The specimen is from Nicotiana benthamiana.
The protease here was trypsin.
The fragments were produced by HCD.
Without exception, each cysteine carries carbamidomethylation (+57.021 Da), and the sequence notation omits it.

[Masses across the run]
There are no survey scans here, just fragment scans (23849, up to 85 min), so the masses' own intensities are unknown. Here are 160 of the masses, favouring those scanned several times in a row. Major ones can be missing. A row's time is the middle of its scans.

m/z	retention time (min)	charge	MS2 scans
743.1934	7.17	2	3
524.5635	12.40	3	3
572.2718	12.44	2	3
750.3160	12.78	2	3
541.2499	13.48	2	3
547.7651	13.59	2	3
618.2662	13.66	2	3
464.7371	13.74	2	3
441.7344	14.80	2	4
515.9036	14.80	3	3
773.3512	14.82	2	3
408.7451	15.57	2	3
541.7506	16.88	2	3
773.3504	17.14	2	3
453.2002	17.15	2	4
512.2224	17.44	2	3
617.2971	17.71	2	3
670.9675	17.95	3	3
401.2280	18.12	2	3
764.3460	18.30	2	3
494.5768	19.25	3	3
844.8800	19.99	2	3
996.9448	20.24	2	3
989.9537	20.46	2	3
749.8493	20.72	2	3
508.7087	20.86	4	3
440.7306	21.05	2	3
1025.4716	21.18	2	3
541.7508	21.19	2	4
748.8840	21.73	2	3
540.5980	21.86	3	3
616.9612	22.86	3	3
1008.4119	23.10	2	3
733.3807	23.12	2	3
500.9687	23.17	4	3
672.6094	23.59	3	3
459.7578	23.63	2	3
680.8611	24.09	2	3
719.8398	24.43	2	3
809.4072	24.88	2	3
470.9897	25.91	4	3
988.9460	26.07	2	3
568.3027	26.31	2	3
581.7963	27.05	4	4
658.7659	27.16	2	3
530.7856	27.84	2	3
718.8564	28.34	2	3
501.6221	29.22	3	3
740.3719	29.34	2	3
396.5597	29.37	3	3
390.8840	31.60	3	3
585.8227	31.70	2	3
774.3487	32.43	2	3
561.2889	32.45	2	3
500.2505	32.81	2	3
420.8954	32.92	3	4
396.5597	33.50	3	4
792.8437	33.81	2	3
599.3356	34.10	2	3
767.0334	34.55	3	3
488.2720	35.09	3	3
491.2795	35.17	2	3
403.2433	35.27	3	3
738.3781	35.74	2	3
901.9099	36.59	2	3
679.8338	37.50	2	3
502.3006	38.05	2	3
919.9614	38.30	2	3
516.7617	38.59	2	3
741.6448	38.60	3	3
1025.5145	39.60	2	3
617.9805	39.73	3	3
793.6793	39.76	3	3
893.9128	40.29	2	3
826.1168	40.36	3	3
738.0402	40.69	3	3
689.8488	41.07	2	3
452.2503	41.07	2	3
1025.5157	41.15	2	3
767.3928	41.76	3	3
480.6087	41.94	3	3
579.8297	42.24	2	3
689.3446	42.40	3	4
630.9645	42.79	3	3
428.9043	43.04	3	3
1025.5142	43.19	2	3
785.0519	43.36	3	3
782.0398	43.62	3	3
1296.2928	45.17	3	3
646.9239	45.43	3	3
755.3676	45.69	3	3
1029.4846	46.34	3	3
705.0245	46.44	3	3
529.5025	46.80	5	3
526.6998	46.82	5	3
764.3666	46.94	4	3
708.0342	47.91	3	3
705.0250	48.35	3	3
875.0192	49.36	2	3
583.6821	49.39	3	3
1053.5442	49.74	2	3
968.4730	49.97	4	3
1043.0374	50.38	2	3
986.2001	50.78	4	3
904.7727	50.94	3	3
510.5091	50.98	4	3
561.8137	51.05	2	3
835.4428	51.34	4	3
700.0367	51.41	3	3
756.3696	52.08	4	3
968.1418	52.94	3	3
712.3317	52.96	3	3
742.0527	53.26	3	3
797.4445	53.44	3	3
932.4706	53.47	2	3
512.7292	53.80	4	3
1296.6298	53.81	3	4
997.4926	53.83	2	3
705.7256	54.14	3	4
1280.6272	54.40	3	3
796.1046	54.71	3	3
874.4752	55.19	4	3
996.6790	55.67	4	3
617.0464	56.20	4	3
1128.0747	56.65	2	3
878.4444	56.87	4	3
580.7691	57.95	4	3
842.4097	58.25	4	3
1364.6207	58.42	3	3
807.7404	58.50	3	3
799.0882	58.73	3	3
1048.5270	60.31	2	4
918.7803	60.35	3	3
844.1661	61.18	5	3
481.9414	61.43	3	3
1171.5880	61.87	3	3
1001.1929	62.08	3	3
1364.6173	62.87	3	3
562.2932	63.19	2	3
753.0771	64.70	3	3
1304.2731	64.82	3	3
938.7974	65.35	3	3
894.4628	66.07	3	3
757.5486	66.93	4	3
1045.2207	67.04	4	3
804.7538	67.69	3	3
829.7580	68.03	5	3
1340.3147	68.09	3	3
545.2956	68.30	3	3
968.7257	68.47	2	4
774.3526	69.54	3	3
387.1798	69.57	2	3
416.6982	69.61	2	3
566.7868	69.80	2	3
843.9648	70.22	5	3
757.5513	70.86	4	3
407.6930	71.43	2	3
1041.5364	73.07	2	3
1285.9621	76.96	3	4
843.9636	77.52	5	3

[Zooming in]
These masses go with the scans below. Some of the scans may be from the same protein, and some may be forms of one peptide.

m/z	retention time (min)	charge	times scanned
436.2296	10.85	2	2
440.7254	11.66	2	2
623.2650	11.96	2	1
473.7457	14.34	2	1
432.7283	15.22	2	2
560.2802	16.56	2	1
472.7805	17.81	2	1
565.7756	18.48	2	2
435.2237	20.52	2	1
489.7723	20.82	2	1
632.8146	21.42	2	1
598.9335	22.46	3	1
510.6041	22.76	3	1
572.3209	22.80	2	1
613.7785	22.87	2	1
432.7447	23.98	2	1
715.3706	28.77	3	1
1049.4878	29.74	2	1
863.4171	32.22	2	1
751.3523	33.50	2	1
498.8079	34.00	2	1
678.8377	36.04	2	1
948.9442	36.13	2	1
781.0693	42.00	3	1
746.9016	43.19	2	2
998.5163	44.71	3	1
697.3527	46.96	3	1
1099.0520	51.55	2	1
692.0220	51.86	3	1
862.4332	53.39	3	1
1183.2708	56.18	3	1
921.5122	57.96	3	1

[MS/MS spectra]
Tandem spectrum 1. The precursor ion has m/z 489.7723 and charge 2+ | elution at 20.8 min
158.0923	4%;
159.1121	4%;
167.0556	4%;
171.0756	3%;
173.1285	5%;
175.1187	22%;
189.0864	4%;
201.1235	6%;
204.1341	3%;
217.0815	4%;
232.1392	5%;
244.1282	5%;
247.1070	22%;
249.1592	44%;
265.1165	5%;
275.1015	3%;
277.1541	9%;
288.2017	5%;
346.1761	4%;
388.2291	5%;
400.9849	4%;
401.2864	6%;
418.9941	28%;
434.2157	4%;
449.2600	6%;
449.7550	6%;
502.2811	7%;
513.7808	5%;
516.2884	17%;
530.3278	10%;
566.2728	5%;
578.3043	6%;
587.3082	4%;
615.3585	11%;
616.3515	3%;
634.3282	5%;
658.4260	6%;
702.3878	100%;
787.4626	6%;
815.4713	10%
Assigned peaks:
mz,ion
175.1187,y1+ +R
388.2291,y3+ +NV
516.2884,y4+ +Q
615.3585,y5+ +V
702.3878,y6+ +S
815.4713,y7+ +L
277.1541,b2+ +YL
158.0923,y1-NH3+
346.1761,b3-H2O+
249.1592,a2+
173.1285,int. LS-CO
201.1235,int. LS
Rank 1: YLSVQNVR
Reliability: 99%

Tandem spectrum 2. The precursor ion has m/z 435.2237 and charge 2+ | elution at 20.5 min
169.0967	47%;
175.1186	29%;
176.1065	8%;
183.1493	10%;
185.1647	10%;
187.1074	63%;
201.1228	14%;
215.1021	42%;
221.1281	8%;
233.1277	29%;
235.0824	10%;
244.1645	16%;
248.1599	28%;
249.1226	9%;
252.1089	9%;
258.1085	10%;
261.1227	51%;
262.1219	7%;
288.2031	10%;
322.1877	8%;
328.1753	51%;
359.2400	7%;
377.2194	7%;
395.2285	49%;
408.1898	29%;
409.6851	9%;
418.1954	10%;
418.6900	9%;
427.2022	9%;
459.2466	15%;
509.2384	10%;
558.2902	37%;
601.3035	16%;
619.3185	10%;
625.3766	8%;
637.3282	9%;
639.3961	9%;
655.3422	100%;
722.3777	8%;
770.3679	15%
Assigned peaks:
mz,ion
248.1599,y2+ +TK
395.2285,y3+ +F
558.2902,y4+ +Y
655.3422,y5+ +P
328.1753,y5++
770.3679,y6+ +D
215.1021,b2+ +VD
377.2194,y3-H2O+
637.3282,y5-H2O+
187.1074,a2+
221.1281,int. FT-CO
233.1277,int. PY-CO
249.1226,int. FT
261.1227,int. PY
408.1898,int. PYF
509.2384,int. PYFT
Rank 1: VDPYFTK
Reliability: 98%

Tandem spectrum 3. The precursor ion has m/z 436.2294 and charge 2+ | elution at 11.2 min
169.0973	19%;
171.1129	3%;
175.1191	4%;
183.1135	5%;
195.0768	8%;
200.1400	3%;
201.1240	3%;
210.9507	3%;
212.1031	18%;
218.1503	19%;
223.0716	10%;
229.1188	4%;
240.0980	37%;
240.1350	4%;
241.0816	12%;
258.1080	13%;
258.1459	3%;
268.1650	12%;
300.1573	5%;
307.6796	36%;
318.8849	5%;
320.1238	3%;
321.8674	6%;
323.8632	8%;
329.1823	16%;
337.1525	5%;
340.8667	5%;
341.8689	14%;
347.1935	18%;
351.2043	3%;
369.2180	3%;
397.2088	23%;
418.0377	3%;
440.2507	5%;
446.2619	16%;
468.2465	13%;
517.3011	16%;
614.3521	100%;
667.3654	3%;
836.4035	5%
Assigned peaks:
mz,ion
218.1503,y2+ +AK
347.1935,y3+ +E
446.2619,y4+ +V
517.3011,y5+ +A
614.3521,y6+ +P
307.6796,y6++
258.1080,b2+ +EQ
200.1400,y2-H2O+
201.1240,y2-NH3+
329.1823,y3-H2O+
240.0980,b2-H2O+
241.0816,b2-NH3+
337.1525,b3-H2O+
169.0973,int. PA
171.1129,int. AV
229.1188,int. VE
268.1650,int. PAV
300.1573,int. AVE
397.2088,int. PAVE
468.2465,int. PAVEA
Rank 1: EQPAVEAK
Reliability: 99%

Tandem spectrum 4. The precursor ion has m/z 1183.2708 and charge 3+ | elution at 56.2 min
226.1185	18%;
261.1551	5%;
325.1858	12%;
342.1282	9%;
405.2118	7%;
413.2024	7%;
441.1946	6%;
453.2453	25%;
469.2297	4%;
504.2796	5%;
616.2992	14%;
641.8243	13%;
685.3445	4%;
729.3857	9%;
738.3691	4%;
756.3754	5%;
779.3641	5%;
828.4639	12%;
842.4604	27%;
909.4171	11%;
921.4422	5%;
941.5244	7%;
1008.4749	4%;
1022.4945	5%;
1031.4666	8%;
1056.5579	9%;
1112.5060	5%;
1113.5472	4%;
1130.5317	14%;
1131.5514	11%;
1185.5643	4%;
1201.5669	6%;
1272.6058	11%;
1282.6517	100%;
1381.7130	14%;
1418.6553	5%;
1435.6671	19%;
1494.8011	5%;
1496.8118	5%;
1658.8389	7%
Assigned peaks:
mz,ion
261.1551,y2+ +NK
842.4604,y7+
941.5244,y8+ +V
1056.5579,y9+ +D
1282.6517,y11+ +PE
641.8243,y11++
1381.7130,y12+ +V
1494.8011,y13+ +L
685.3445,b6+
756.3754,b7+ +A
1031.4666,b9+ +M[Oxidation]Q
1130.5317,b10+ +V
1201.5669,b11+ +A
1272.6058,b12+ +A
1435.6671,b13+ +Y
738.3691,b7-H2O+
1418.6553,b13-NH3+
226.1185,int. PQ
325.1858,int. PQV
342.1282,int. PED
405.2118,int. QYL
441.1946,int. VPED
453.2453,int. PQVQ
469.2297,int. PEEI
504.2796,int. VQYL
729.3857,int. PQVQYL
Rank 1: ELVDDLAM[Oxidation]QVAAYPQVQYLVPEDVPEEIINK isolated at M+3
Reliability: 90%

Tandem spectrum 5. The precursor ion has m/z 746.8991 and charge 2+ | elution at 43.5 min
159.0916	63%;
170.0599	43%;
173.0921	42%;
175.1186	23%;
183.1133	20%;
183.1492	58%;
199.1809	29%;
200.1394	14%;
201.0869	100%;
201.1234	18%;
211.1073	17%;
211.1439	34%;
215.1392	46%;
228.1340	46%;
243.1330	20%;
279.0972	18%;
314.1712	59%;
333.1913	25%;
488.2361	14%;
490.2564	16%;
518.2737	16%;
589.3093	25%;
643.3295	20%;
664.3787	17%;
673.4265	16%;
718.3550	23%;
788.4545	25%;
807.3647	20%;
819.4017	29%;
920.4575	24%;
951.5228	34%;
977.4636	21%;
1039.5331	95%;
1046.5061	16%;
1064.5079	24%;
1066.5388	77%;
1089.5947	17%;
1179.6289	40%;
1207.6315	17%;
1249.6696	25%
Assigned peaks:
mz,ion
673.4265,y7+
788.4545,y8+ +D
951.5228,y9+ +Y
1066.5388,y10+ +D
1179.6289,y11+ +L
201.0869,b2+ +AE
314.1712,b3+ +L
173.0921,a2+
Rank 1: AELLDYDSLAAAIK
Reliability: 90%

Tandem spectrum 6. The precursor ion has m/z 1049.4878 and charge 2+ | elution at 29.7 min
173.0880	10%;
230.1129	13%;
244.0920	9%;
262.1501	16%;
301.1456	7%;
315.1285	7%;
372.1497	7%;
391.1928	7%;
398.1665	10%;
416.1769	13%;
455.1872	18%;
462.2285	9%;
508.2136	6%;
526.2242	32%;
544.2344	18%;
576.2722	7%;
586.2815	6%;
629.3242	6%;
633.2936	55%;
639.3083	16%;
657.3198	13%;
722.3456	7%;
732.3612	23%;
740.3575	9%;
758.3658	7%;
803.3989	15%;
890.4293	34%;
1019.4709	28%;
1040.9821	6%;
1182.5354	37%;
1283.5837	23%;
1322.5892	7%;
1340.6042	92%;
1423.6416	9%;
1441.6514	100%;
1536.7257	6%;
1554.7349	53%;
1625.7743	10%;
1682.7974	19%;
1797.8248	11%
Assigned peaks: -
Rank 1: not identified

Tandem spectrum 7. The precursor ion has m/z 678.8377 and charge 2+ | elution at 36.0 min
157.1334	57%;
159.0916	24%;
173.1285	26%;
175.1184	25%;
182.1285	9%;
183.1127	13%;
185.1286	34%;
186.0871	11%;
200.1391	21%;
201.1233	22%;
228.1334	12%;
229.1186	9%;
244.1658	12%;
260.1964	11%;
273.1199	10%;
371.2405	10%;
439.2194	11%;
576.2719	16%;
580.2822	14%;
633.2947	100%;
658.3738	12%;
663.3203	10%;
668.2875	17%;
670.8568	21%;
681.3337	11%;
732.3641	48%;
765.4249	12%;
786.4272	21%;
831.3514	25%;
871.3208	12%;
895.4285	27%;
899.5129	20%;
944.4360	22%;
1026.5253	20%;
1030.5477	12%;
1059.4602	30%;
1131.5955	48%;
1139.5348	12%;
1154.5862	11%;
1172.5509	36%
Assigned peaks:
mz,ion
439.2194,y3+ +YEK
668.2875,y5+ +ND
831.3514,y6+ +Y
944.4360,y7+ +L
1059.4602,y8+ +D
1172.5509,y9+ +L
185.1286,b2+ +AI
157.1334,a2+
Rank 1: AILDLYNDYEK
Reliability: 98%

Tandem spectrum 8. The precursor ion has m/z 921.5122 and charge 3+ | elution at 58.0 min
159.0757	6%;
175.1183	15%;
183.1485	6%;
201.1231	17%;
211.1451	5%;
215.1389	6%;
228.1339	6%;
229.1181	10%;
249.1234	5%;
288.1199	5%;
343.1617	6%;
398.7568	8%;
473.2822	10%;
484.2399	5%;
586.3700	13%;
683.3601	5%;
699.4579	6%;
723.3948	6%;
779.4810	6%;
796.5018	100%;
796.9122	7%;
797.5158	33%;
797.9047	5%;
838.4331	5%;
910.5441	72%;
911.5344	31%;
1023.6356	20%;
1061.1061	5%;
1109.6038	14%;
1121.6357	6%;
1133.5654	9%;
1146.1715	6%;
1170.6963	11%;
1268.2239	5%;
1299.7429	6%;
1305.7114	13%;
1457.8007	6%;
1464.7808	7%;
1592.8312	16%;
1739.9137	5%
Assigned peaks:
mz,ion
175.1183,y1+ +R
473.2822,y4+ +NLA
586.3700,y5+ +L
699.4579,y6+ +I
796.5018,y7+ +P
398.7568,y7++
910.5441,y8+ +N
1023.6356,y9+ +L
1170.6963,y10+ +F
1299.7429,y11+ +E
1457.8007,y13+ +SA
1061.1061,y19++
1146.1715,y21++ +GL
229.1181,b2+ +DL
343.1617,b3+ +N
1109.6038,b10+
1305.7114,b12+ +PV
1592.8312,b15+ +SAE
796.9122,b15++
1739.9137,b16+ +F
779.4810,y7-NH3+
723.3948,b14-H2O++
201.1231,a2+
159.0757,int. SA
183.1485,int. PI-CO
211.1451,int. PI
228.1339,int. LN
288.1199,int. SAE
484.2399,int. PVSAE
Rank 1: DLNEGLLRPTPVSAEFLNPILNLAR
Reliability: 99%

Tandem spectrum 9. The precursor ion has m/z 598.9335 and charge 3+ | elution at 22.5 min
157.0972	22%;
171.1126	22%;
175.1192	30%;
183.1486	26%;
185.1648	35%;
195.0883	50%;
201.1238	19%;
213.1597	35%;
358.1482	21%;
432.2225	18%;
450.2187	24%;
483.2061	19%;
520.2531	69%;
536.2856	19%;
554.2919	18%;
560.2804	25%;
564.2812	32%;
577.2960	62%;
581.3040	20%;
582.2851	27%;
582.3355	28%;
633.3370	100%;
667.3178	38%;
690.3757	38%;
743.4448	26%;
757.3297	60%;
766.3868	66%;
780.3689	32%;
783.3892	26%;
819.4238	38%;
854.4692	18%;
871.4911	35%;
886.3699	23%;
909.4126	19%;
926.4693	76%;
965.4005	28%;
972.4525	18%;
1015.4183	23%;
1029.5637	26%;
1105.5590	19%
Assigned peaks:
mz,ion
450.2187,y4+
757.3297,y7+ +GSY
886.3699,y8+ +E
1015.4183,y9+ +E
520.2531,b4+
633.3370,b5+ +L
780.3689,b6+ +M[Oxidation]
909.4126,b7+ +E
Rank 1: RFTDLM[Oxidation]EEGSYSSEK
Reliability: 90%
Likely also present: VGGSTHQVPIEIGSTQGK (3+), giving b2+ 157.0972, y6+ 577.2960, b7+ 667.3178, y7+ 690.3757, b8+ 766.3868, y8+ 819.4238, b11+ 1105.5590

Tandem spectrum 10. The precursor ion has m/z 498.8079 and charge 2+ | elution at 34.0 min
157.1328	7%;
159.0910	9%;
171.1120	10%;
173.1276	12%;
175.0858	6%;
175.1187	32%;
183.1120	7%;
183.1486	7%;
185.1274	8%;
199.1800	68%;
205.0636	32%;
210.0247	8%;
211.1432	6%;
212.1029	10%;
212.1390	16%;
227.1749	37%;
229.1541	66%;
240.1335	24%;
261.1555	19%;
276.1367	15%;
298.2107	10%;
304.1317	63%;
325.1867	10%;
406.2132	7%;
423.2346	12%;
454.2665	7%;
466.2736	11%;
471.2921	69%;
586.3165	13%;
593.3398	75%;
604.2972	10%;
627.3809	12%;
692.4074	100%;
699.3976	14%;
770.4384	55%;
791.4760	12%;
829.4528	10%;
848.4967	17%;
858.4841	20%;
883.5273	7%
Assigned peaks:
mz,ion
261.1555,y2+ +NK
471.2921,y4+ +PL
586.3165,y5+ +D
699.3976,y6+ +L
770.4384,y7+ +A
883.5273,y8+ +L
227.1749,b2+ +LL
298.2107,b3+ +A
454.2665,y4-NH3+
199.1800,a2+
325.1867,int. PLN
Rank 1: LLALDPLNK
Reliability: 99%

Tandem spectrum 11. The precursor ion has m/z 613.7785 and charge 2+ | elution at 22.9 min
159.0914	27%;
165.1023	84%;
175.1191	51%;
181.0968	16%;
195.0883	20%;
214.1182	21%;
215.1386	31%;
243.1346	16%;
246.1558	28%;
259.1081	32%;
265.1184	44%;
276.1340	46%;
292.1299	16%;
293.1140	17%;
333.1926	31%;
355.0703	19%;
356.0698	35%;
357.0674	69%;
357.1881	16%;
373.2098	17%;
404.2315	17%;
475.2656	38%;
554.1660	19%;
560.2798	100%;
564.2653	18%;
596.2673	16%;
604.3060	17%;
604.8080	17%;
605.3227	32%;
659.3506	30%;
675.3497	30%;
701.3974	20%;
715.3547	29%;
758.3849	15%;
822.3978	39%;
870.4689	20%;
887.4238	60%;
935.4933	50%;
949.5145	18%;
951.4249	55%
Assigned peaks:
mz,ion
333.1926,y2+ +WK
404.2315,y3+ +A
475.2656,y4+ +A
604.3060,y5+ +E
675.3497,y6+ +A
822.3978,y7+ +M[Oxidation]
951.4249,y8+ +E
276.1340,b2+ +FQ
758.3849,y7-CH4SO+
887.4238,y8-CH4SO+
259.1081,b2-NH3+
159.0914,imm. W
Rank 1: FQEM[Oxidation]AEAAWK
Reliability: 99%

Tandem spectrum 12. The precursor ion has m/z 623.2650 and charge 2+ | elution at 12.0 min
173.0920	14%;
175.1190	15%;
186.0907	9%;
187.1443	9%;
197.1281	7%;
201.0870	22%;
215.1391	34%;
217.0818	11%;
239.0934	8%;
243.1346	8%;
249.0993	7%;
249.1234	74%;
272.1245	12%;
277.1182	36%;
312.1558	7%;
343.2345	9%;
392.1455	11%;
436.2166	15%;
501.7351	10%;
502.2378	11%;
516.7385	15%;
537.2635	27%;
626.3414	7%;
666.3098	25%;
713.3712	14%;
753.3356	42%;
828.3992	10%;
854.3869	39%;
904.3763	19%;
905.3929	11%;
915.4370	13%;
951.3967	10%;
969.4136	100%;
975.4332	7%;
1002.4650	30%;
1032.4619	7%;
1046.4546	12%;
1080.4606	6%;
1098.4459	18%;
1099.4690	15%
Assigned peaks:
mz,ion
175.1190,y1+ +R
436.2166,y4+ +SSS
537.2635,y5+ +T
666.3098,y6+ +E
753.3356,y7+ +S
854.3869,y8+ +T
969.4136,y9+ +D
1098.4459,y10+ +E
277.1182,b2+ +FE
392.1455,b3+ +D
951.3967,y9-H2O+
249.1234,a2+
217.0818,int. DT
Rank 1: FEDTSETSSSR
Reliability: 99%
Likely also present: ELSSDSSQHVR (2+), giving b2+ 243.1346, y5+ 626.3414, y6+ 713.3712, y7+ 828.3992, y9+ 1002.4650

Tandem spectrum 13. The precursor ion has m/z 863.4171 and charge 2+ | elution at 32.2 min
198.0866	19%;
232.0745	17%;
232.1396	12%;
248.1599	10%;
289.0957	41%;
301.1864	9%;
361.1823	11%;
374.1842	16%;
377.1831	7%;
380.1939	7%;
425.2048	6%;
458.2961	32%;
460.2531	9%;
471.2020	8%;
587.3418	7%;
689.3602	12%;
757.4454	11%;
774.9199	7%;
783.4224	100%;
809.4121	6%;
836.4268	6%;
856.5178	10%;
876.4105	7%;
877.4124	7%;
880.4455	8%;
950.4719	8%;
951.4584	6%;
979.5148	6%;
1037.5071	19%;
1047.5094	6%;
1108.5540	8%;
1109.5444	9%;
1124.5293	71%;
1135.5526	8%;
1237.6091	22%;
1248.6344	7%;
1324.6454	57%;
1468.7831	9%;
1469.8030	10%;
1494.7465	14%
Assigned peaks:
mz,ion
232.1396,y2+ +GR
361.1823,y3+ +E
460.2531,y4+ +V
689.3602,y6+ +TQ
836.4268,y7+ +F
950.4719,y8+ +N
1037.5071,y9+ +S
1124.5293,y10+ +S
1237.6091,y11+ +I
1324.6454,y12+ +S
1494.7465,y14+ +GI
232.0745,b2+ +AC
289.0957,b3+ +G
471.2020,b5-H2O+
377.1831,int. FTQ
Rank 1: ACGISISSNFTQVEGR
Reliability: 99%

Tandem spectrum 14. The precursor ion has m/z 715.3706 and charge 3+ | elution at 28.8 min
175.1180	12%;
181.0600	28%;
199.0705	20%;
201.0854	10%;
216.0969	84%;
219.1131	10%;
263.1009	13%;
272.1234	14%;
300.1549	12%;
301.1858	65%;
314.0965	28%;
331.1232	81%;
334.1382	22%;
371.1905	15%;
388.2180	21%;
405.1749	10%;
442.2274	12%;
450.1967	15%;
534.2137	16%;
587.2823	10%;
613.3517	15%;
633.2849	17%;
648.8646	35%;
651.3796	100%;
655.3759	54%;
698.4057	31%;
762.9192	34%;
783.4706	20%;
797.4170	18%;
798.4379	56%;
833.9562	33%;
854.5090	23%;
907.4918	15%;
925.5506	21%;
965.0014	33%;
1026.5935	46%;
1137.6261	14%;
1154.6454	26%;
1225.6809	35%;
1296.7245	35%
Assigned peaks:
mz,ion
301.1858,y3+ +PGK
388.2180,y4+ +S
655.3759,y7+ +PVA
783.4706,y8+ +K
854.5090,y9+ +A
925.5506,y10+ +A
1026.5935,y11+ +T
1154.6454,y12+ +Q
1225.6809,y13+ +A
613.3517,y13++
1296.7245,y14+ +A
648.8646,y14++
698.4057,y15++ +V
762.9192,y16++ +E
798.4379,y17++ +A
833.9562,y18++ +A
907.4918,y19++ +F
965.0014,y20++ +D
216.0969,b2+ +SQ
331.1232,b3+ +D
371.1905,y4-NH3+
442.2274,y5-NH3+
1137.6261,y12-NH3+
199.0705,b2-NH3+
314.0965,b3-NH3+
201.0854,int. AE
219.1131,int. FA
263.1009,int. DF
272.1234,int. AAE
300.1549,int. AEV
334.1382,int. DFA
405.1749,int. DFAA
Rank 1: SQDFAAEVAAQTAAKPVASPGK
Reliability: 99%

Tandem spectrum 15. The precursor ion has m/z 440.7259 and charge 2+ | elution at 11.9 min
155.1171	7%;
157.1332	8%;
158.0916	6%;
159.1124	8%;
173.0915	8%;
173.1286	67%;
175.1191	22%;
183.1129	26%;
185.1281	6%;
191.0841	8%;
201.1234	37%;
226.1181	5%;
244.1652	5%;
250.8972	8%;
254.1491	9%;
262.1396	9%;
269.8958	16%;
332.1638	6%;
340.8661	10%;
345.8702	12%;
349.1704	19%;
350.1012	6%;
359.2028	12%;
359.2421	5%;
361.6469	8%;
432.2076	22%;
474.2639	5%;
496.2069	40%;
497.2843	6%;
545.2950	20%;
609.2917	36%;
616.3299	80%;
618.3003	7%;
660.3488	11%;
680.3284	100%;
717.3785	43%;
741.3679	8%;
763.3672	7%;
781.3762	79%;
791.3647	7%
Assigned peaks:
mz,ion
262.1396,y2+ +DK
349.1704,y3+ +S
496.2069,y4+ +M[Oxidation]
609.2917,y5+ +I
680.3284,y6+ +A
781.3762,y7+ +T
201.1234,b2+ +VT
432.2076,y4-CH4SO+
545.2950,y5-CH4SO+
616.3299,y6-CH4SO+
717.3785,y7-CH4SO+
763.3672,y7-H2O+
183.1129,b2-H2O+
254.1491,b3-H2O+
173.1286,a2+
244.1652,a3+
157.1332,int. AI-CO
173.0915,int. TA
185.1281,int. AI
332.1638,int. AIM[Oxidation]
350.1012,int. M[Oxidation]SD
Rank 1: VTAIM[Oxidation]SDK
Reliability: 99%

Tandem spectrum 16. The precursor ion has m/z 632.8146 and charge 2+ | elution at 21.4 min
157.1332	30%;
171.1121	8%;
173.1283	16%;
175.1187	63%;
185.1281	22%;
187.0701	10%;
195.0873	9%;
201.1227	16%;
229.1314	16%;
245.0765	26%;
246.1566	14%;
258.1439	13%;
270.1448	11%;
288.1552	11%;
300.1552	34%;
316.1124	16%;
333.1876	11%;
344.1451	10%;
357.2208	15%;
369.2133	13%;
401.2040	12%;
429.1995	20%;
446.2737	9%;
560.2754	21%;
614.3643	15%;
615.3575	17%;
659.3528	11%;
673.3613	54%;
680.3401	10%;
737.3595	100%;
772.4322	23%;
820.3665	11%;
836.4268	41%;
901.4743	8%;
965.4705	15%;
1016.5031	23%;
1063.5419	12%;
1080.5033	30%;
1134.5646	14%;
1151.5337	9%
Assigned peaks:
mz,ion
175.1187,y1+ +R
246.1566,y2+ +A
333.1876,y3+ +S
446.2737,y4+ +I
680.3401,y6+ +SM[Oxidation]
737.3595,y7+ +G
836.4268,y8+ +V
965.4705,y9+ +E
1080.5033,y10+ +D
1151.5337,y11+ +A
185.1281,b2+ +LA
300.1552,b3+ +D
429.1995,b4+ +E
229.1314,y2-NH3+
673.3613,y7-CH4SO+
772.4322,y8-CH4SO+
901.4743,y9-CH4SO+
1016.5031,y10-CH4SO+
157.1332,a2+
401.2040,a4+
173.1283,int. IS-CO
187.0701,int. AD
201.1227,int. IS
245.0765,int. DE
316.1124,int. ADE
344.1451,int. DEV
Rank 1: LADEVGSM[Oxidation]ISAR
Reliability: 99%

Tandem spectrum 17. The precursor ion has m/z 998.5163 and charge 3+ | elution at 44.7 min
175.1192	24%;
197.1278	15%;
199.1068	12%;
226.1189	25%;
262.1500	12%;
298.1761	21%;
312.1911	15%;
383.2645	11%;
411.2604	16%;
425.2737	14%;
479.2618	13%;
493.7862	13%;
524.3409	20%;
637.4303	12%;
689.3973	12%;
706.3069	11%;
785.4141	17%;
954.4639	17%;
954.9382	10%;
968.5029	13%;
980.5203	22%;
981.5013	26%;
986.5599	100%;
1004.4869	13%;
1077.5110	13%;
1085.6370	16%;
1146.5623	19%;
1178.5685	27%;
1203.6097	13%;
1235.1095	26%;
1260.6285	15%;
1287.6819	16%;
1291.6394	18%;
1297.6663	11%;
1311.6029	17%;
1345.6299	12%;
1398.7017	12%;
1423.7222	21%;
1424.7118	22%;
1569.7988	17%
Assigned peaks:
mz,ion
175.1192,y1+ +R
262.1500,y2+ +S
689.3973,y7+
986.5599,y10+ +PSI
493.7862,y10++
1085.6370,y11+ +V
1287.6819,y13+ +SD
1569.7988,y16+ +PGQ
785.4141,y16++
1178.5685,y24++
1235.1095,y25++ +L
1291.6394,y26++ +I
1398.7017,y28++ +TI
197.1278,b2+ +VP
298.1761,b3+ +T
411.2604,b4+ +I
524.3409,b5+ +I
637.4303,b6+ +L
1423.7222,b14+
954.4639,b19++
1146.5623,y24-CH4SO++
383.2645,a4+
199.1068,int. PT
312.1911,int. PTI
425.2737,int. PTII
Rank 1: VPTIILGM[Oxidation]DVSHGSPGQSDVPSIAAVVSSR isolated at M+1
Reliability: 85%
Other candidates: VPTIILGMDVSH[Oxidation]GSPGQSDVPSIAAVVSSR isolated at M+1, probability 5%
Positional isomers that this scan does not fully resolve.

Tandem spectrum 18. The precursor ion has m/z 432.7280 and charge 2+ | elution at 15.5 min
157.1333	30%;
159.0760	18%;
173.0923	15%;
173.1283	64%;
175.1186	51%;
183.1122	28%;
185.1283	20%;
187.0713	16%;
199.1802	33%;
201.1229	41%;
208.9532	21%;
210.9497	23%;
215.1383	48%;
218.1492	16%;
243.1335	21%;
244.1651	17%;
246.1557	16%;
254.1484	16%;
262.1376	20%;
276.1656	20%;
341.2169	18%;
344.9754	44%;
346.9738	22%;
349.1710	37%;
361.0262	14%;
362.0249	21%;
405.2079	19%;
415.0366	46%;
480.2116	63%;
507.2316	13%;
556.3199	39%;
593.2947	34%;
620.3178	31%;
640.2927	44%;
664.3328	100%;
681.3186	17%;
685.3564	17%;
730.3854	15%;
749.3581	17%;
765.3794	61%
Relative to scan 15, this peptide measures about 16.00 Da lighter. The peaks in common include scan 15's b2+, y2+ and y3+. Shifted by that mass: scan 15's y4+ to 480.2116, y5+ to 593.2947, y6+ to 664.3328, y7+ to 765.3794.
Assigned peaks:
mz,ion
262.1376,y2+ +DK
349.1710,y3+ +S
480.2116,y4+ +M
593.2947,y5+ +I
664.3328,y6+ +A
765.3794,y7+ +T
201.1229,b2+ +VT
183.1122,b2-H2O+
254.1484,b3-H2O+
173.1283,a2+
244.1651,a3+
Rank 1: VTAIMSDK
Reliability: 99%

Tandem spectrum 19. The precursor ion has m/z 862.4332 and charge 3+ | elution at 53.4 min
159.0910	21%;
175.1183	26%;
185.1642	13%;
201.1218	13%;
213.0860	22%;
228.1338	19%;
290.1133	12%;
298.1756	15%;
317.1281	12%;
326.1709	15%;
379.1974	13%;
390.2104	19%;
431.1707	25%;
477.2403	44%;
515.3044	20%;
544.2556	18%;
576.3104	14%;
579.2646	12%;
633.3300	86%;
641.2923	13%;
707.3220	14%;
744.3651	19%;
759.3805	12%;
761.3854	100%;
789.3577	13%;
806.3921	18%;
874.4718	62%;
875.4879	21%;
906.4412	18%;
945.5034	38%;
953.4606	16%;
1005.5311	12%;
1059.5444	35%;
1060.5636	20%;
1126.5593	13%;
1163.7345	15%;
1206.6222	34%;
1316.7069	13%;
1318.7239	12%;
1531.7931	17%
Assigned peaks:
mz,ion
175.1183,y1+ +R
390.2104,y3+ +SQ
477.2403,y4+ +S
576.3104,y5+ +V
633.3300,y6+ +G
761.3854,y7+ +Q
874.4718,y8+ +I
945.5034,y9+ +A
1059.5444,y10+ +N
1206.6222,y11+ +F
1531.7931,y14+ +PDI
228.1338,b2+ +IN
544.2556,b5+ +CGV
707.3220,b6+ +Y
806.3921,b7+ +V
953.4606,b8+ +F
744.3651,y7-NH3+
789.3577,b7-NH3+
213.0860,int. PD
317.1281,int. CGV
326.1709,int. PDI
431.1707,int. NCGV
Rank 1: INCGVYVFTPDIFNAIQGVSSQR
Reliability: 99%

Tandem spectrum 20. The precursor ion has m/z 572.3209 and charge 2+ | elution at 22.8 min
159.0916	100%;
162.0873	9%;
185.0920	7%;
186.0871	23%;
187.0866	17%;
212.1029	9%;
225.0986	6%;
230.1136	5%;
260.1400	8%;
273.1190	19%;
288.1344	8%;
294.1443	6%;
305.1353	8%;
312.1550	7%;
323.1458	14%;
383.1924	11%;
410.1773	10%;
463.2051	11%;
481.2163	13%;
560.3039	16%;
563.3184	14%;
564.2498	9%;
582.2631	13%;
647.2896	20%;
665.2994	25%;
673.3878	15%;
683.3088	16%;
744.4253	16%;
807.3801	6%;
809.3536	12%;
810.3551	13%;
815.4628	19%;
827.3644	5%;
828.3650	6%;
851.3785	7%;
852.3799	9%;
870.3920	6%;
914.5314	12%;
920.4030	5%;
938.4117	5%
Assigned peaks:
mz,ion
560.3039,y5+
673.3878,y6+ +L
744.4253,y7+ +A
815.4628,y8+ +A
914.5314,y9+ +V
230.1136,b2+ +QT
212.1029,b2-H2O+
312.1550,b3-NH3+
383.1924,b4-NH3+
563.3184,p-H2O++
Rank 1: QTVAALGENIK
Reliability: 99%

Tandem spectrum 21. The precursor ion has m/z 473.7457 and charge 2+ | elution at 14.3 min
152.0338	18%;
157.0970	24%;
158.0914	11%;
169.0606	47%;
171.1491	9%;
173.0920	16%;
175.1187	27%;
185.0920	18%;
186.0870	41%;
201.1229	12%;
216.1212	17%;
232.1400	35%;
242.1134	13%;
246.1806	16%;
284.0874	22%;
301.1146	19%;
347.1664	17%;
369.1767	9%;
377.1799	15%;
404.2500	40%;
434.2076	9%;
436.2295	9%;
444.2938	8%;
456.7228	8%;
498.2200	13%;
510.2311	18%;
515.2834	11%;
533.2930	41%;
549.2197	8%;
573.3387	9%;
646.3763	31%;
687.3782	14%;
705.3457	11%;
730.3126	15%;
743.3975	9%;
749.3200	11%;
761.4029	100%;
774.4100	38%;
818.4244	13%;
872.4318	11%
Assigned peaks:
mz,ion
246.1806,y2+ +VK
404.2500,y4+ +GT
533.2930,y5+ +E
646.3763,y6+ +L
761.4029,y7+ +D
186.0870,b2+ +GQ
301.1146,b3+ +D
515.2834,y5-H2O+
743.3975,y7-H2O+
872.4318,y8-NH3+
436.2295,y8-H2O++
169.0606,b2-NH3+
284.0874,b3-NH3+
158.0914,a2+
201.1229,int. TV
Rank 1: GQDLEGTVK
Reliability: 99%

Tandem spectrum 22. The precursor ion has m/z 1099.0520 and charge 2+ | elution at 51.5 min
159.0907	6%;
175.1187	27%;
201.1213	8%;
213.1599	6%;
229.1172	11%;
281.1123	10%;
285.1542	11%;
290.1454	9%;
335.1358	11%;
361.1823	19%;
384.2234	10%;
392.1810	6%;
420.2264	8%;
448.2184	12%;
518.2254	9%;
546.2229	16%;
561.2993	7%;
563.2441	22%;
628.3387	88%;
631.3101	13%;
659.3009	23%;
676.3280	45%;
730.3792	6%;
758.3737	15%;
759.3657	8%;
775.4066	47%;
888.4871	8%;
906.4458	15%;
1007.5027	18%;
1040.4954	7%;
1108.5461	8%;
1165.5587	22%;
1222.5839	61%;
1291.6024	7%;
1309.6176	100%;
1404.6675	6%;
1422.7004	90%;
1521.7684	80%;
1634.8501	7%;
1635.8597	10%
Assigned peaks:
mz,ion
175.1187,y1+ +R
290.1454,y2+ +D
361.1823,y3+ +A
628.3387,y6+ +PGI
906.4458,y8+ +MF
1007.5027,y9+ +T
1108.5461,y10+ +T
1165.5587,y11+ +G
1222.5839,y12+ +G
1309.6176,y13+ +S
1521.7684,y15+ +VL
1634.8501,y16+ +I
229.1172,b2+ +DL
392.1810,b3+ +Y
563.2441,b5+ +GN
676.3280,b6+ +I
775.4066,b7+ +V
888.4871,b8+ +L
1422.7004,b14+
1291.6024,y13-H2O+
546.2229,b5-NH3+
659.3009,b6-NH3+
758.3737,b7-NH3+
1404.6675,b14-H2O+
201.1213,a2+
213.1599,int. IV
285.1542,int. GNI
335.1358,int. YGN
384.2234,int. GNIV
448.2184,int. LYGN
1635.8597,y16+ 13C
Rank 1: DLYGNIVLSGGTTMFPGIADR
Reliability: 99%

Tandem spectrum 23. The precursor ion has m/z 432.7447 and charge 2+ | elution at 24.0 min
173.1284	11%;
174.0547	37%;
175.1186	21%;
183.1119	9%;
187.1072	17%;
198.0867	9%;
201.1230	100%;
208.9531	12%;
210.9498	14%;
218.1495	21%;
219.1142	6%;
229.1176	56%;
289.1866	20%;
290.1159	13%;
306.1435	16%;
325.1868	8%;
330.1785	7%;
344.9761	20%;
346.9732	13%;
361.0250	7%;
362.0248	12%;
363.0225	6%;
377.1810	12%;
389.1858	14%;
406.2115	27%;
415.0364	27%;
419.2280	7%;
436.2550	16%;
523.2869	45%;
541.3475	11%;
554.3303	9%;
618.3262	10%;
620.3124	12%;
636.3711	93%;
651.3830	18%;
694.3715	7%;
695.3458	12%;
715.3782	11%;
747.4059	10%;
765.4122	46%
Assigned peaks:
mz,ion
218.1495,y2+ +AK
289.1866,y3+ +A
436.2550,y4+ +F
523.2869,y5+ +S
636.3711,y6+ +I
765.4122,y7+ +E
229.1176,b2+ +VE
419.2280,y4-NH3+
747.4059,y7-H2O+
201.1230,a2+
219.1142,int. FA
306.1435,int. SFA
377.1810,int. SFAA
Rank 1: VEISFAAK
Reliability: 99%

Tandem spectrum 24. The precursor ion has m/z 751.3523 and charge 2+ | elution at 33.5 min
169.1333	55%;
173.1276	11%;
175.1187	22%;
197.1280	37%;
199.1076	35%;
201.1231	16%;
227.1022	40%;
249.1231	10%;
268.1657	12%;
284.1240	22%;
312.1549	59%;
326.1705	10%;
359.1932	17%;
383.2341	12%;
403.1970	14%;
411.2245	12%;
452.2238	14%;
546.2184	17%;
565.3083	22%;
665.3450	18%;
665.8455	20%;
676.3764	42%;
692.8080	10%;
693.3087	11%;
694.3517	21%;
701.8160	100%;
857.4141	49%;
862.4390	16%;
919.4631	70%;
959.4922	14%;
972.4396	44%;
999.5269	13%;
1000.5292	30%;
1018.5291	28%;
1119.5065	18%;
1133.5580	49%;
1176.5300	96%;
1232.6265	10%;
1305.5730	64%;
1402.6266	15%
Assigned peaks:
mz,ion
175.1187,y1+ +R
452.2238,y3+ +YN
565.3083,y4+ +L
694.3517,y5+ +E
857.4141,y6+ +Y
972.4396,y7+ +D
1119.5065,y8+ +F
1176.5300,y9+ +G
1305.5730,y10+ +E
1402.6266,y11+ +P
701.8160,y11++
197.1280,b2+ +VP
326.1705,b3+ +E
692.8080,y11-H2O++
693.3087,y11-NH3++
169.1333,a2+
199.1076,int. PE-CO
227.1022,int. PE
284.1240,int. PEG
546.2184,int. PEGFD
Rank 1: VPEGFDYELYNR
Reliability: 99%
Likely also present: GLPVDVGGEPGYAIR (2+), giving b3+ 268.1657, y6+ 676.3764, y8+ 862.4390, y9+ 919.4631, y10+ 1018.5291, y11+ 1133.5580, y12+ 1232.6265

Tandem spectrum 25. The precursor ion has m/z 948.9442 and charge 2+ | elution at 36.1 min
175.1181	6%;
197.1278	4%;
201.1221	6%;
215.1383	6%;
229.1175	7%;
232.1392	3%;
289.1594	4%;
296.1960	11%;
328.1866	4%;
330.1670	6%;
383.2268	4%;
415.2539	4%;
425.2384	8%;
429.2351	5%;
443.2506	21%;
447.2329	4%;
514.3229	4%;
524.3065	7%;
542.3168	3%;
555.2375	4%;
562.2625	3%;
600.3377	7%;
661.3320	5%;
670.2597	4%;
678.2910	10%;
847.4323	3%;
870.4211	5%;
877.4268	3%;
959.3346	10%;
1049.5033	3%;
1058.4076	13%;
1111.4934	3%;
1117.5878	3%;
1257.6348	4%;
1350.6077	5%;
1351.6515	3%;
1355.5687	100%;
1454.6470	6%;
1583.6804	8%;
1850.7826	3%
Assigned peaks:
mz,ion
175.1181,y1+ +R
232.1392,y2+ +G
555.2375,y4+ +CY
670.2597,y5+ +D
959.3346,y7+ +CE
1058.4076,y8+ +V
1355.5687,y11+ +PTV
678.2910,y11++
1454.6470,y12+ +V
1583.6804,y13+ +E
215.1383,b2+ +LT
443.2506,b4+ +VE
542.3168,b5+ +V
197.1278,b2-H2O+
296.1960,b3-H2O+
425.2384,b4-H2O+
524.3065,b5-H2O+
415.2539,a4+
514.3229,a5+
201.1221,int. TV
229.1175,int. VE
328.1866,int. VEV
330.1670,int. TVE
429.2351,int. TVEV
Rank 1: LTVEVPTVVCEDCYGR
Reliability: 99%

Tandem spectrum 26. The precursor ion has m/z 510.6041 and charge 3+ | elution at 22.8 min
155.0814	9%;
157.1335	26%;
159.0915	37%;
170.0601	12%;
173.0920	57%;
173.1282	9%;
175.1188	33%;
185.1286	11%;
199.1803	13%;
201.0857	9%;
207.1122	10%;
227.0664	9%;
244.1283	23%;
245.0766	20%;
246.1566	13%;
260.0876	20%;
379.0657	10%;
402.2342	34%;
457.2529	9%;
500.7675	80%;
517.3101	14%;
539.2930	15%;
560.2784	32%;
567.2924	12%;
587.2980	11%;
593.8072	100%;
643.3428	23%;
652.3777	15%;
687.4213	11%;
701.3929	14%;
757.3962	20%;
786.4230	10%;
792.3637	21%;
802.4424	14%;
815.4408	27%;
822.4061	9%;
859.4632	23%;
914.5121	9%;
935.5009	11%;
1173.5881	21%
Assigned peaks:
mz,ion
402.2342,y4+
539.2930,y5+ +H
652.3777,y6+ +I
815.4408,y7+ +Y
914.5121,y8+ +V
1173.5881,y11+ +SGD
587.2980,y11++
173.0920,b2+ +TA
244.1283,b3+ +A
155.0814,b2-H2O+
260.0876,int. SGD
Rank 1: TAAISGDVYIHPSAK
Reliability: 99%

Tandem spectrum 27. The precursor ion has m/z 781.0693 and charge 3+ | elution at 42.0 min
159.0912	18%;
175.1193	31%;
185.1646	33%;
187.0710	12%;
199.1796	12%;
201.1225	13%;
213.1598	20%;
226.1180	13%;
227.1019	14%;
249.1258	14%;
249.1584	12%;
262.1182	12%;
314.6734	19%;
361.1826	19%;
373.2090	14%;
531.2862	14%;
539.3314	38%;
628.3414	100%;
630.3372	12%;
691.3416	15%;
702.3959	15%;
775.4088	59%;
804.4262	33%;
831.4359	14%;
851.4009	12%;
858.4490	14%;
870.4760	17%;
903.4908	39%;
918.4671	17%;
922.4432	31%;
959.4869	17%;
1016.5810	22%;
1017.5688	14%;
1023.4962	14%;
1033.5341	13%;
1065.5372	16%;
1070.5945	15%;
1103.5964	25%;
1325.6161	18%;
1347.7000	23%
Relative to scan 22, this peptide measures about 144.10 Da heavier. Shared peaks include that scan's y1+, y3+ and y6+.
Assigned peaks:
mz,ion
175.1193,y1+ +R
361.1826,y3+ +AD
531.2862,y5+ +GI
628.3414,y6+ +P
314.6734,y6++
775.4088,y7+ +F
922.4432,y8+ +M[Oxidation]
1023.4962,y9+ +T
1325.6161,y13+
691.3416,b6+
804.4262,b7+ +I
903.4908,b8+ +V
1016.5810,b9+ +L
1103.5964,b10+ +S
858.4490,y8-CH4SO+
226.1180,b2-H2O+
227.1019,b2-NH3+
185.1646,int. IV-CO
187.0710,int. AD
201.1225,int. LS
213.1598,int. IV
Rank 1: KDLYGNIVLSGGTTM[Oxidation]FPGIADR
Reliability: 99%

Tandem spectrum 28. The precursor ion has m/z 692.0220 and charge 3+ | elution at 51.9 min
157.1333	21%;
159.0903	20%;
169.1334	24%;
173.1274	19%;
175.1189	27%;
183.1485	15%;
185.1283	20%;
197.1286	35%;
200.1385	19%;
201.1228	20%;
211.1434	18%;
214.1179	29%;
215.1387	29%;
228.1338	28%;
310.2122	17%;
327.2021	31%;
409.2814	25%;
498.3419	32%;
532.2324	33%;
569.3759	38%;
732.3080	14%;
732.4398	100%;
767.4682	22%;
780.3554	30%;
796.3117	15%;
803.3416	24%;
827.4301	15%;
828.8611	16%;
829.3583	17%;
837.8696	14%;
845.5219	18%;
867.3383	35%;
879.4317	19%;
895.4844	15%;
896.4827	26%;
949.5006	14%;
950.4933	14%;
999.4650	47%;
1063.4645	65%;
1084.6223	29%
Assigned peaks:
mz,ion
175.1189,y1+ +R
796.3117,y6+
867.3383,y7+ +A
1063.4645,y9+ +PV
532.2324,y9++
214.1179,b2+ +VN
327.2021,b3+ +L
767.4682,b7+
732.3080,y6-CH4SO+
803.3416,y7-CH4SO+
999.4650,y9-CH4SO+
Rank 1: VNLVVELIMPVACEQGM[Oxidation]R
Reliability: 90%

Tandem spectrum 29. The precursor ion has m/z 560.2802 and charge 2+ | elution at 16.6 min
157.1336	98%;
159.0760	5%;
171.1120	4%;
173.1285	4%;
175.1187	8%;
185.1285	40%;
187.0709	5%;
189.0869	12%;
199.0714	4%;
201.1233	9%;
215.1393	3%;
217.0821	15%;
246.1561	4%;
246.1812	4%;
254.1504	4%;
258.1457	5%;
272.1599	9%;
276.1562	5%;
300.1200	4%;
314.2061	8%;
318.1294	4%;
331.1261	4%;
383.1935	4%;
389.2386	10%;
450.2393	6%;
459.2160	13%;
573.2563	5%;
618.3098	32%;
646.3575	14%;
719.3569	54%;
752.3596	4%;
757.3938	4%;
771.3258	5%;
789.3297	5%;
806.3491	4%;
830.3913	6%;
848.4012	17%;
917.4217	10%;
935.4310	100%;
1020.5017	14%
Assigned peaks:
mz,ion
276.1562,y2+ +EK
389.2386,y3+ +L
618.3098,y6+ +GGD
719.3569,y7+ +T
848.4012,y8+ +E
935.4310,y9+ +S
185.1285,b2+ +AL
272.1599,b3+ +S
258.1457,y2-H2O+
830.3913,y8-H2O+
917.4217,y9-H2O+
459.2160,y9-H2O++
254.1504,b3-H2O+
383.1935,b4-H2O+
157.1336,a2+
159.0760,int. TG
173.1285,int. LS-CO
189.0869,int. SE-CO
199.0714,int. SE-H2O
201.1233,int. LS
217.0821,int. SE
300.1200,int. SET-H2O
318.1294,int. SET
331.1261,int. TGGD
Rank 1: ALSETGGDLEK
Reliability: 99%

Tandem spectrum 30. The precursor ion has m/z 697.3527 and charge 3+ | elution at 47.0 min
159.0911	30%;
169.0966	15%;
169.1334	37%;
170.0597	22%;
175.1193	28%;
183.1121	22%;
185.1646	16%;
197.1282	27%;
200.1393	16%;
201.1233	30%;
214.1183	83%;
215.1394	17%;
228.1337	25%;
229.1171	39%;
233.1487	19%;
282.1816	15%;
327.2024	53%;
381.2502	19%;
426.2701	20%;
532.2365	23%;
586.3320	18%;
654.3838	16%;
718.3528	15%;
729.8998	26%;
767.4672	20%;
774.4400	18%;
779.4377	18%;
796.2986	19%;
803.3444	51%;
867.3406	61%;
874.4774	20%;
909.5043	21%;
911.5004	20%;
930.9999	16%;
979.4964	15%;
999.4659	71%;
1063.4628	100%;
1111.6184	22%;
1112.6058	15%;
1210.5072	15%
Against scan 28, this peptide measures about 15.99 Da heavier. Shared peaks include that scan's b2+, b3+, b7+, y1+, y6+, y7+, y9+ and y9++.
Assigned peaks:
mz,ion
175.1193,y1+ +R
796.2986,y6+
867.3406,y7+ +A
1063.4628,y9+ +PV
532.2365,y9++
1210.5072,y10+ +M[Oxidation]
214.1183,b2+ +VN
327.2024,b3+ +L
426.2701,b4+ +V
654.3838,b6+ +VE
767.4672,b7+ +L
803.3444,y7-CH4SO+
999.4659,y9-CH4SO+
Rank 1: VNLVVELIM[Oxidation]PVACEQGM[Oxidation]R
Reliability: 99%

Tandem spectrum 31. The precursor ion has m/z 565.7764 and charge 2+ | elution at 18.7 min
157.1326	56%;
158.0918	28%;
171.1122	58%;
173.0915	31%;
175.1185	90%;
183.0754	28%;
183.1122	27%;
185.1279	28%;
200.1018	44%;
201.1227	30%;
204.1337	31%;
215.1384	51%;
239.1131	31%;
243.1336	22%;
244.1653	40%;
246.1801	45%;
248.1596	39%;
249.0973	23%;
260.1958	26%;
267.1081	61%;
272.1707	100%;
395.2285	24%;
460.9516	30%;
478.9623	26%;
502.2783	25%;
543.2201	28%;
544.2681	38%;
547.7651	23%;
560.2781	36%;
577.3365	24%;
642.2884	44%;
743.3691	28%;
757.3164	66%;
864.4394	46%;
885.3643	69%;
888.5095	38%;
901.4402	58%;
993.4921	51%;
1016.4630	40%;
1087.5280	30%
Assigned peaks:
mz,ion
246.1801,y2+ +VK
864.4394,y7+
993.4921,y8+ +E
267.1081,b2+ +HE
543.2201,b4+ +EF
642.2884,b5+ +V
757.3164,b6+ +D
885.3643,b7+ +Q
249.0973,b2-H2O+
239.1131,a2+
Rank 1: HEEFVDQVK
Reliability: 99%

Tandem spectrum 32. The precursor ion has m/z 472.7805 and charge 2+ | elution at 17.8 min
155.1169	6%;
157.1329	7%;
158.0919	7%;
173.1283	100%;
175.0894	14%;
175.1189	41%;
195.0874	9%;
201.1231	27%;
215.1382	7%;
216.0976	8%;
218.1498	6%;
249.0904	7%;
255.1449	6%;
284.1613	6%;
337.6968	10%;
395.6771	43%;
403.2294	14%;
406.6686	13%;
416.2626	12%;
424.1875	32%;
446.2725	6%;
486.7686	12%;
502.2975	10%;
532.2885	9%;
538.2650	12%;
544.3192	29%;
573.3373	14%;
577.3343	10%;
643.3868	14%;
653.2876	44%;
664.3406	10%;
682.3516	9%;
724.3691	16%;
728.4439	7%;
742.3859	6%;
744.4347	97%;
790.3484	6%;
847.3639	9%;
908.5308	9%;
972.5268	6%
Assigned peaks:
mz,ion
175.1189,y1+ +R
416.2626,y4+ +AGI
544.3192,y5+ +Q
643.3868,y6+ +V
744.4347,y7+ +T
201.1231,b2+ +TV
158.0919,y1-NH3+
284.1613,b3-H2O+
173.1283,a2+
Rank 1: TVTVQAGIR
Reliability: 99%

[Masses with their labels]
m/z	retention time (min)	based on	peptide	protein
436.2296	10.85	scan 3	EQPAVEAK	Elongation factor Ts, mitochondrial (A0A1U7Y8T5)
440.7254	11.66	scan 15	VTAIM[Oxidation]SDK	a variant or close relative of TUFA
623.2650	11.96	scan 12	FEDTSETSSSR	AGO4-2 (Q2LFC1)
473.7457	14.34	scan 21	GQDLEGTVK	Elongation factor Ts, mitochondrial (A0A1U7Y8T5)
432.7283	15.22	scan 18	VTAIMSDK	a variant or close relative of TUFA
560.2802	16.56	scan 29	ALSETGGDLEK	Elongation factor Ts, mitochondrial (A0A1U7Y8T5)
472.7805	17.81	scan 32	TVTVQAGIR	L-galactono-1,4-lactone dehydrogenase, mitochondrial (A0A1U7W9S8)
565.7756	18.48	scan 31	HEEFVDQVK	mitochondrial processing peptidase (A0A1S4B2T3)
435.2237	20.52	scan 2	VDPYFTK	UDP-arabinopyranose mutase (A0A1U7XZ24)
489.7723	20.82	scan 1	YLSVQNVR	Dynamin-related protein 1E-like (A0A1U7YAG0)
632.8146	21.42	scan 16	LADEVGSM[Oxidation]ISAR	Syntaxin-52-like (A0A1U7W9Q4)
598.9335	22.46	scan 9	RFTDLM[Oxidation]EEGSYSSEK	a variant or close relative of Cinnamoyl-CoA reductase 2-like (A0A1U7WZC0)
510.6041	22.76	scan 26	TAAISGDVYIHPSAK	Mannose-1-phosphate guanyltransferase alpha-B (A0A1S3Y7B8)
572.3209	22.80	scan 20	QTVAALGENIK	Elongation factor Ts, mitochondrial (A0A1U7Y8T5)
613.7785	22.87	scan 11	FQEM[Oxidation]AEAAWK	a variant or close relative of TPS1
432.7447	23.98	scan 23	VEISFAAK	AGO4-2 (Q2LFC1)
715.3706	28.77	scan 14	SQDFAAEVAAQTAAKPVASPGK	Elongation factor Ts, mitochondrial (A0A1U7Y8T5)
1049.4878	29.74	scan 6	not assigned	-
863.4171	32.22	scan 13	ACGISISSNFTQVEGR	AGO4-2 (Q2LFC1)
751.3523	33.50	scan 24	VPEGFDYELYNR	UDP-arabinopyranose mutase (A0A1U7XZ24)
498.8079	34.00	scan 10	LLALDPLNK	L-galactono-1,4-lactone dehydrogenase, mitochondrial (A0A1U7W9S8)
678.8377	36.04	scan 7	AILDLYNDYEK	TPS1
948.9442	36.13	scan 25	LTVEVPTVVCEDCYGR	peptidylprolyl isomerase (A0A1S3X5W6)
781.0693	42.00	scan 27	KDLYGNIVLSGGTTM[Oxidation]FPGIADR	Actin-93 (P93371)
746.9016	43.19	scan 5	AELLDYDSLAAAIK	a variant or close relative of Cinnamoyl-CoA reductase 2-like (A0A1U7WZC0)
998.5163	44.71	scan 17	VPTIILGM[Oxidation]DVSHGSPGQSDVPSIAAVVSSR isolated at M+1 (site uncertain)	AGO4-2 (Q2LFC1)
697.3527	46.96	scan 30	VNLVVELIM[Oxidation]PVACEQGM[Oxidation]R	TUFA
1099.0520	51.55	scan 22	DLYGNIVLSGGTTMFPGIADR	Actin-93 (P93371)
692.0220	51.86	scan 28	VNLVVELIMPVACEQGM[Oxidation]R	TUFA
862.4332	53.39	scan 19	INCGVYVFTPDIFNAIQGVSSQR	Mannose-1-phosphate guanyltransferase alpha-B (A0A1S3Y7B8)
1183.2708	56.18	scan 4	ELVDDLAM[Oxidation]QVAAYPQVQYLVPEDVPEEIINK isolated at M+3	Elongation factor Ts, mitochondrial (A0A1U7Y8T5)
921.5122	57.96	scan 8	DLNEGLLRPTPVSAEFLNPILNLAR	TPS1

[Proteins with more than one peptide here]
- Scans 2 and 24: 2 peptides of UDP-arabinopyranose mutase (LOC104238946, A0A1U7XZ24, Nicotiana sylvestris). These scans cover residues 55-66 and 324-330 of its 363 residues.
- Scans 3, 4, 14, 20, 21 and 29: 6 peptides of Elongation factor Ts, mitochondrial (LOC104245598, A0A1U7Y8T5, Nicotiana sylvestris). These scans cover residues 258-266, 680-710, 792-821, 854-864 and 1005-1015 of its 1040 residues.
- Scans 5 and 9: 2 peptides of Cinnamoyl-CoA reductase 2-like (LOC104231439, A0A1U7WZC0, Nicotiana sylvestris) or of its close relatives.
- Scans 7, 8 and 11: 3 peptides of 5-epiaristolochene synthase (TPS1, W8SIT3, Nicotiana benthamiana) or of its close relatives.
- Scans 10 and 32: 2 peptides of L-galactono-1,4-lactone dehydrogenase, mitochondrial (LOC104221614, A0A1U7W9S8, Nicotiana sylvestris). These scans cover residues 171-179 and 381-389 of its 592 residues.
- Scans 12, 13, 17 and 23: 4 peptides of AGO4-2 (Q2LFC1, Nicotiana benthamiana). These scans cover residues 178-185, 438-453, 632-661 and 867-877 of its 905 residues.
- Scans 15, 18, 28 and 30: 2 peptides of Elongation factor TuA, chloroplastic (TUFA, Q40450, Nicotiana sylvestris) or of its close relatives.
- Scans 19 and 26: 2 peptides of Mannose-1-phosphate guanyltransferase alpha-B (LOC107773227, A0A1S3Y7B8, Nicotiana tabacum). These scans cover residues 184-206 and 294-308 of its 415 residues.
- Scans 22 and 27: 2 peptides of Actin-93 (P93371, Nicotiana tabacum). These scans cover residues 273-294 of its 336 residues.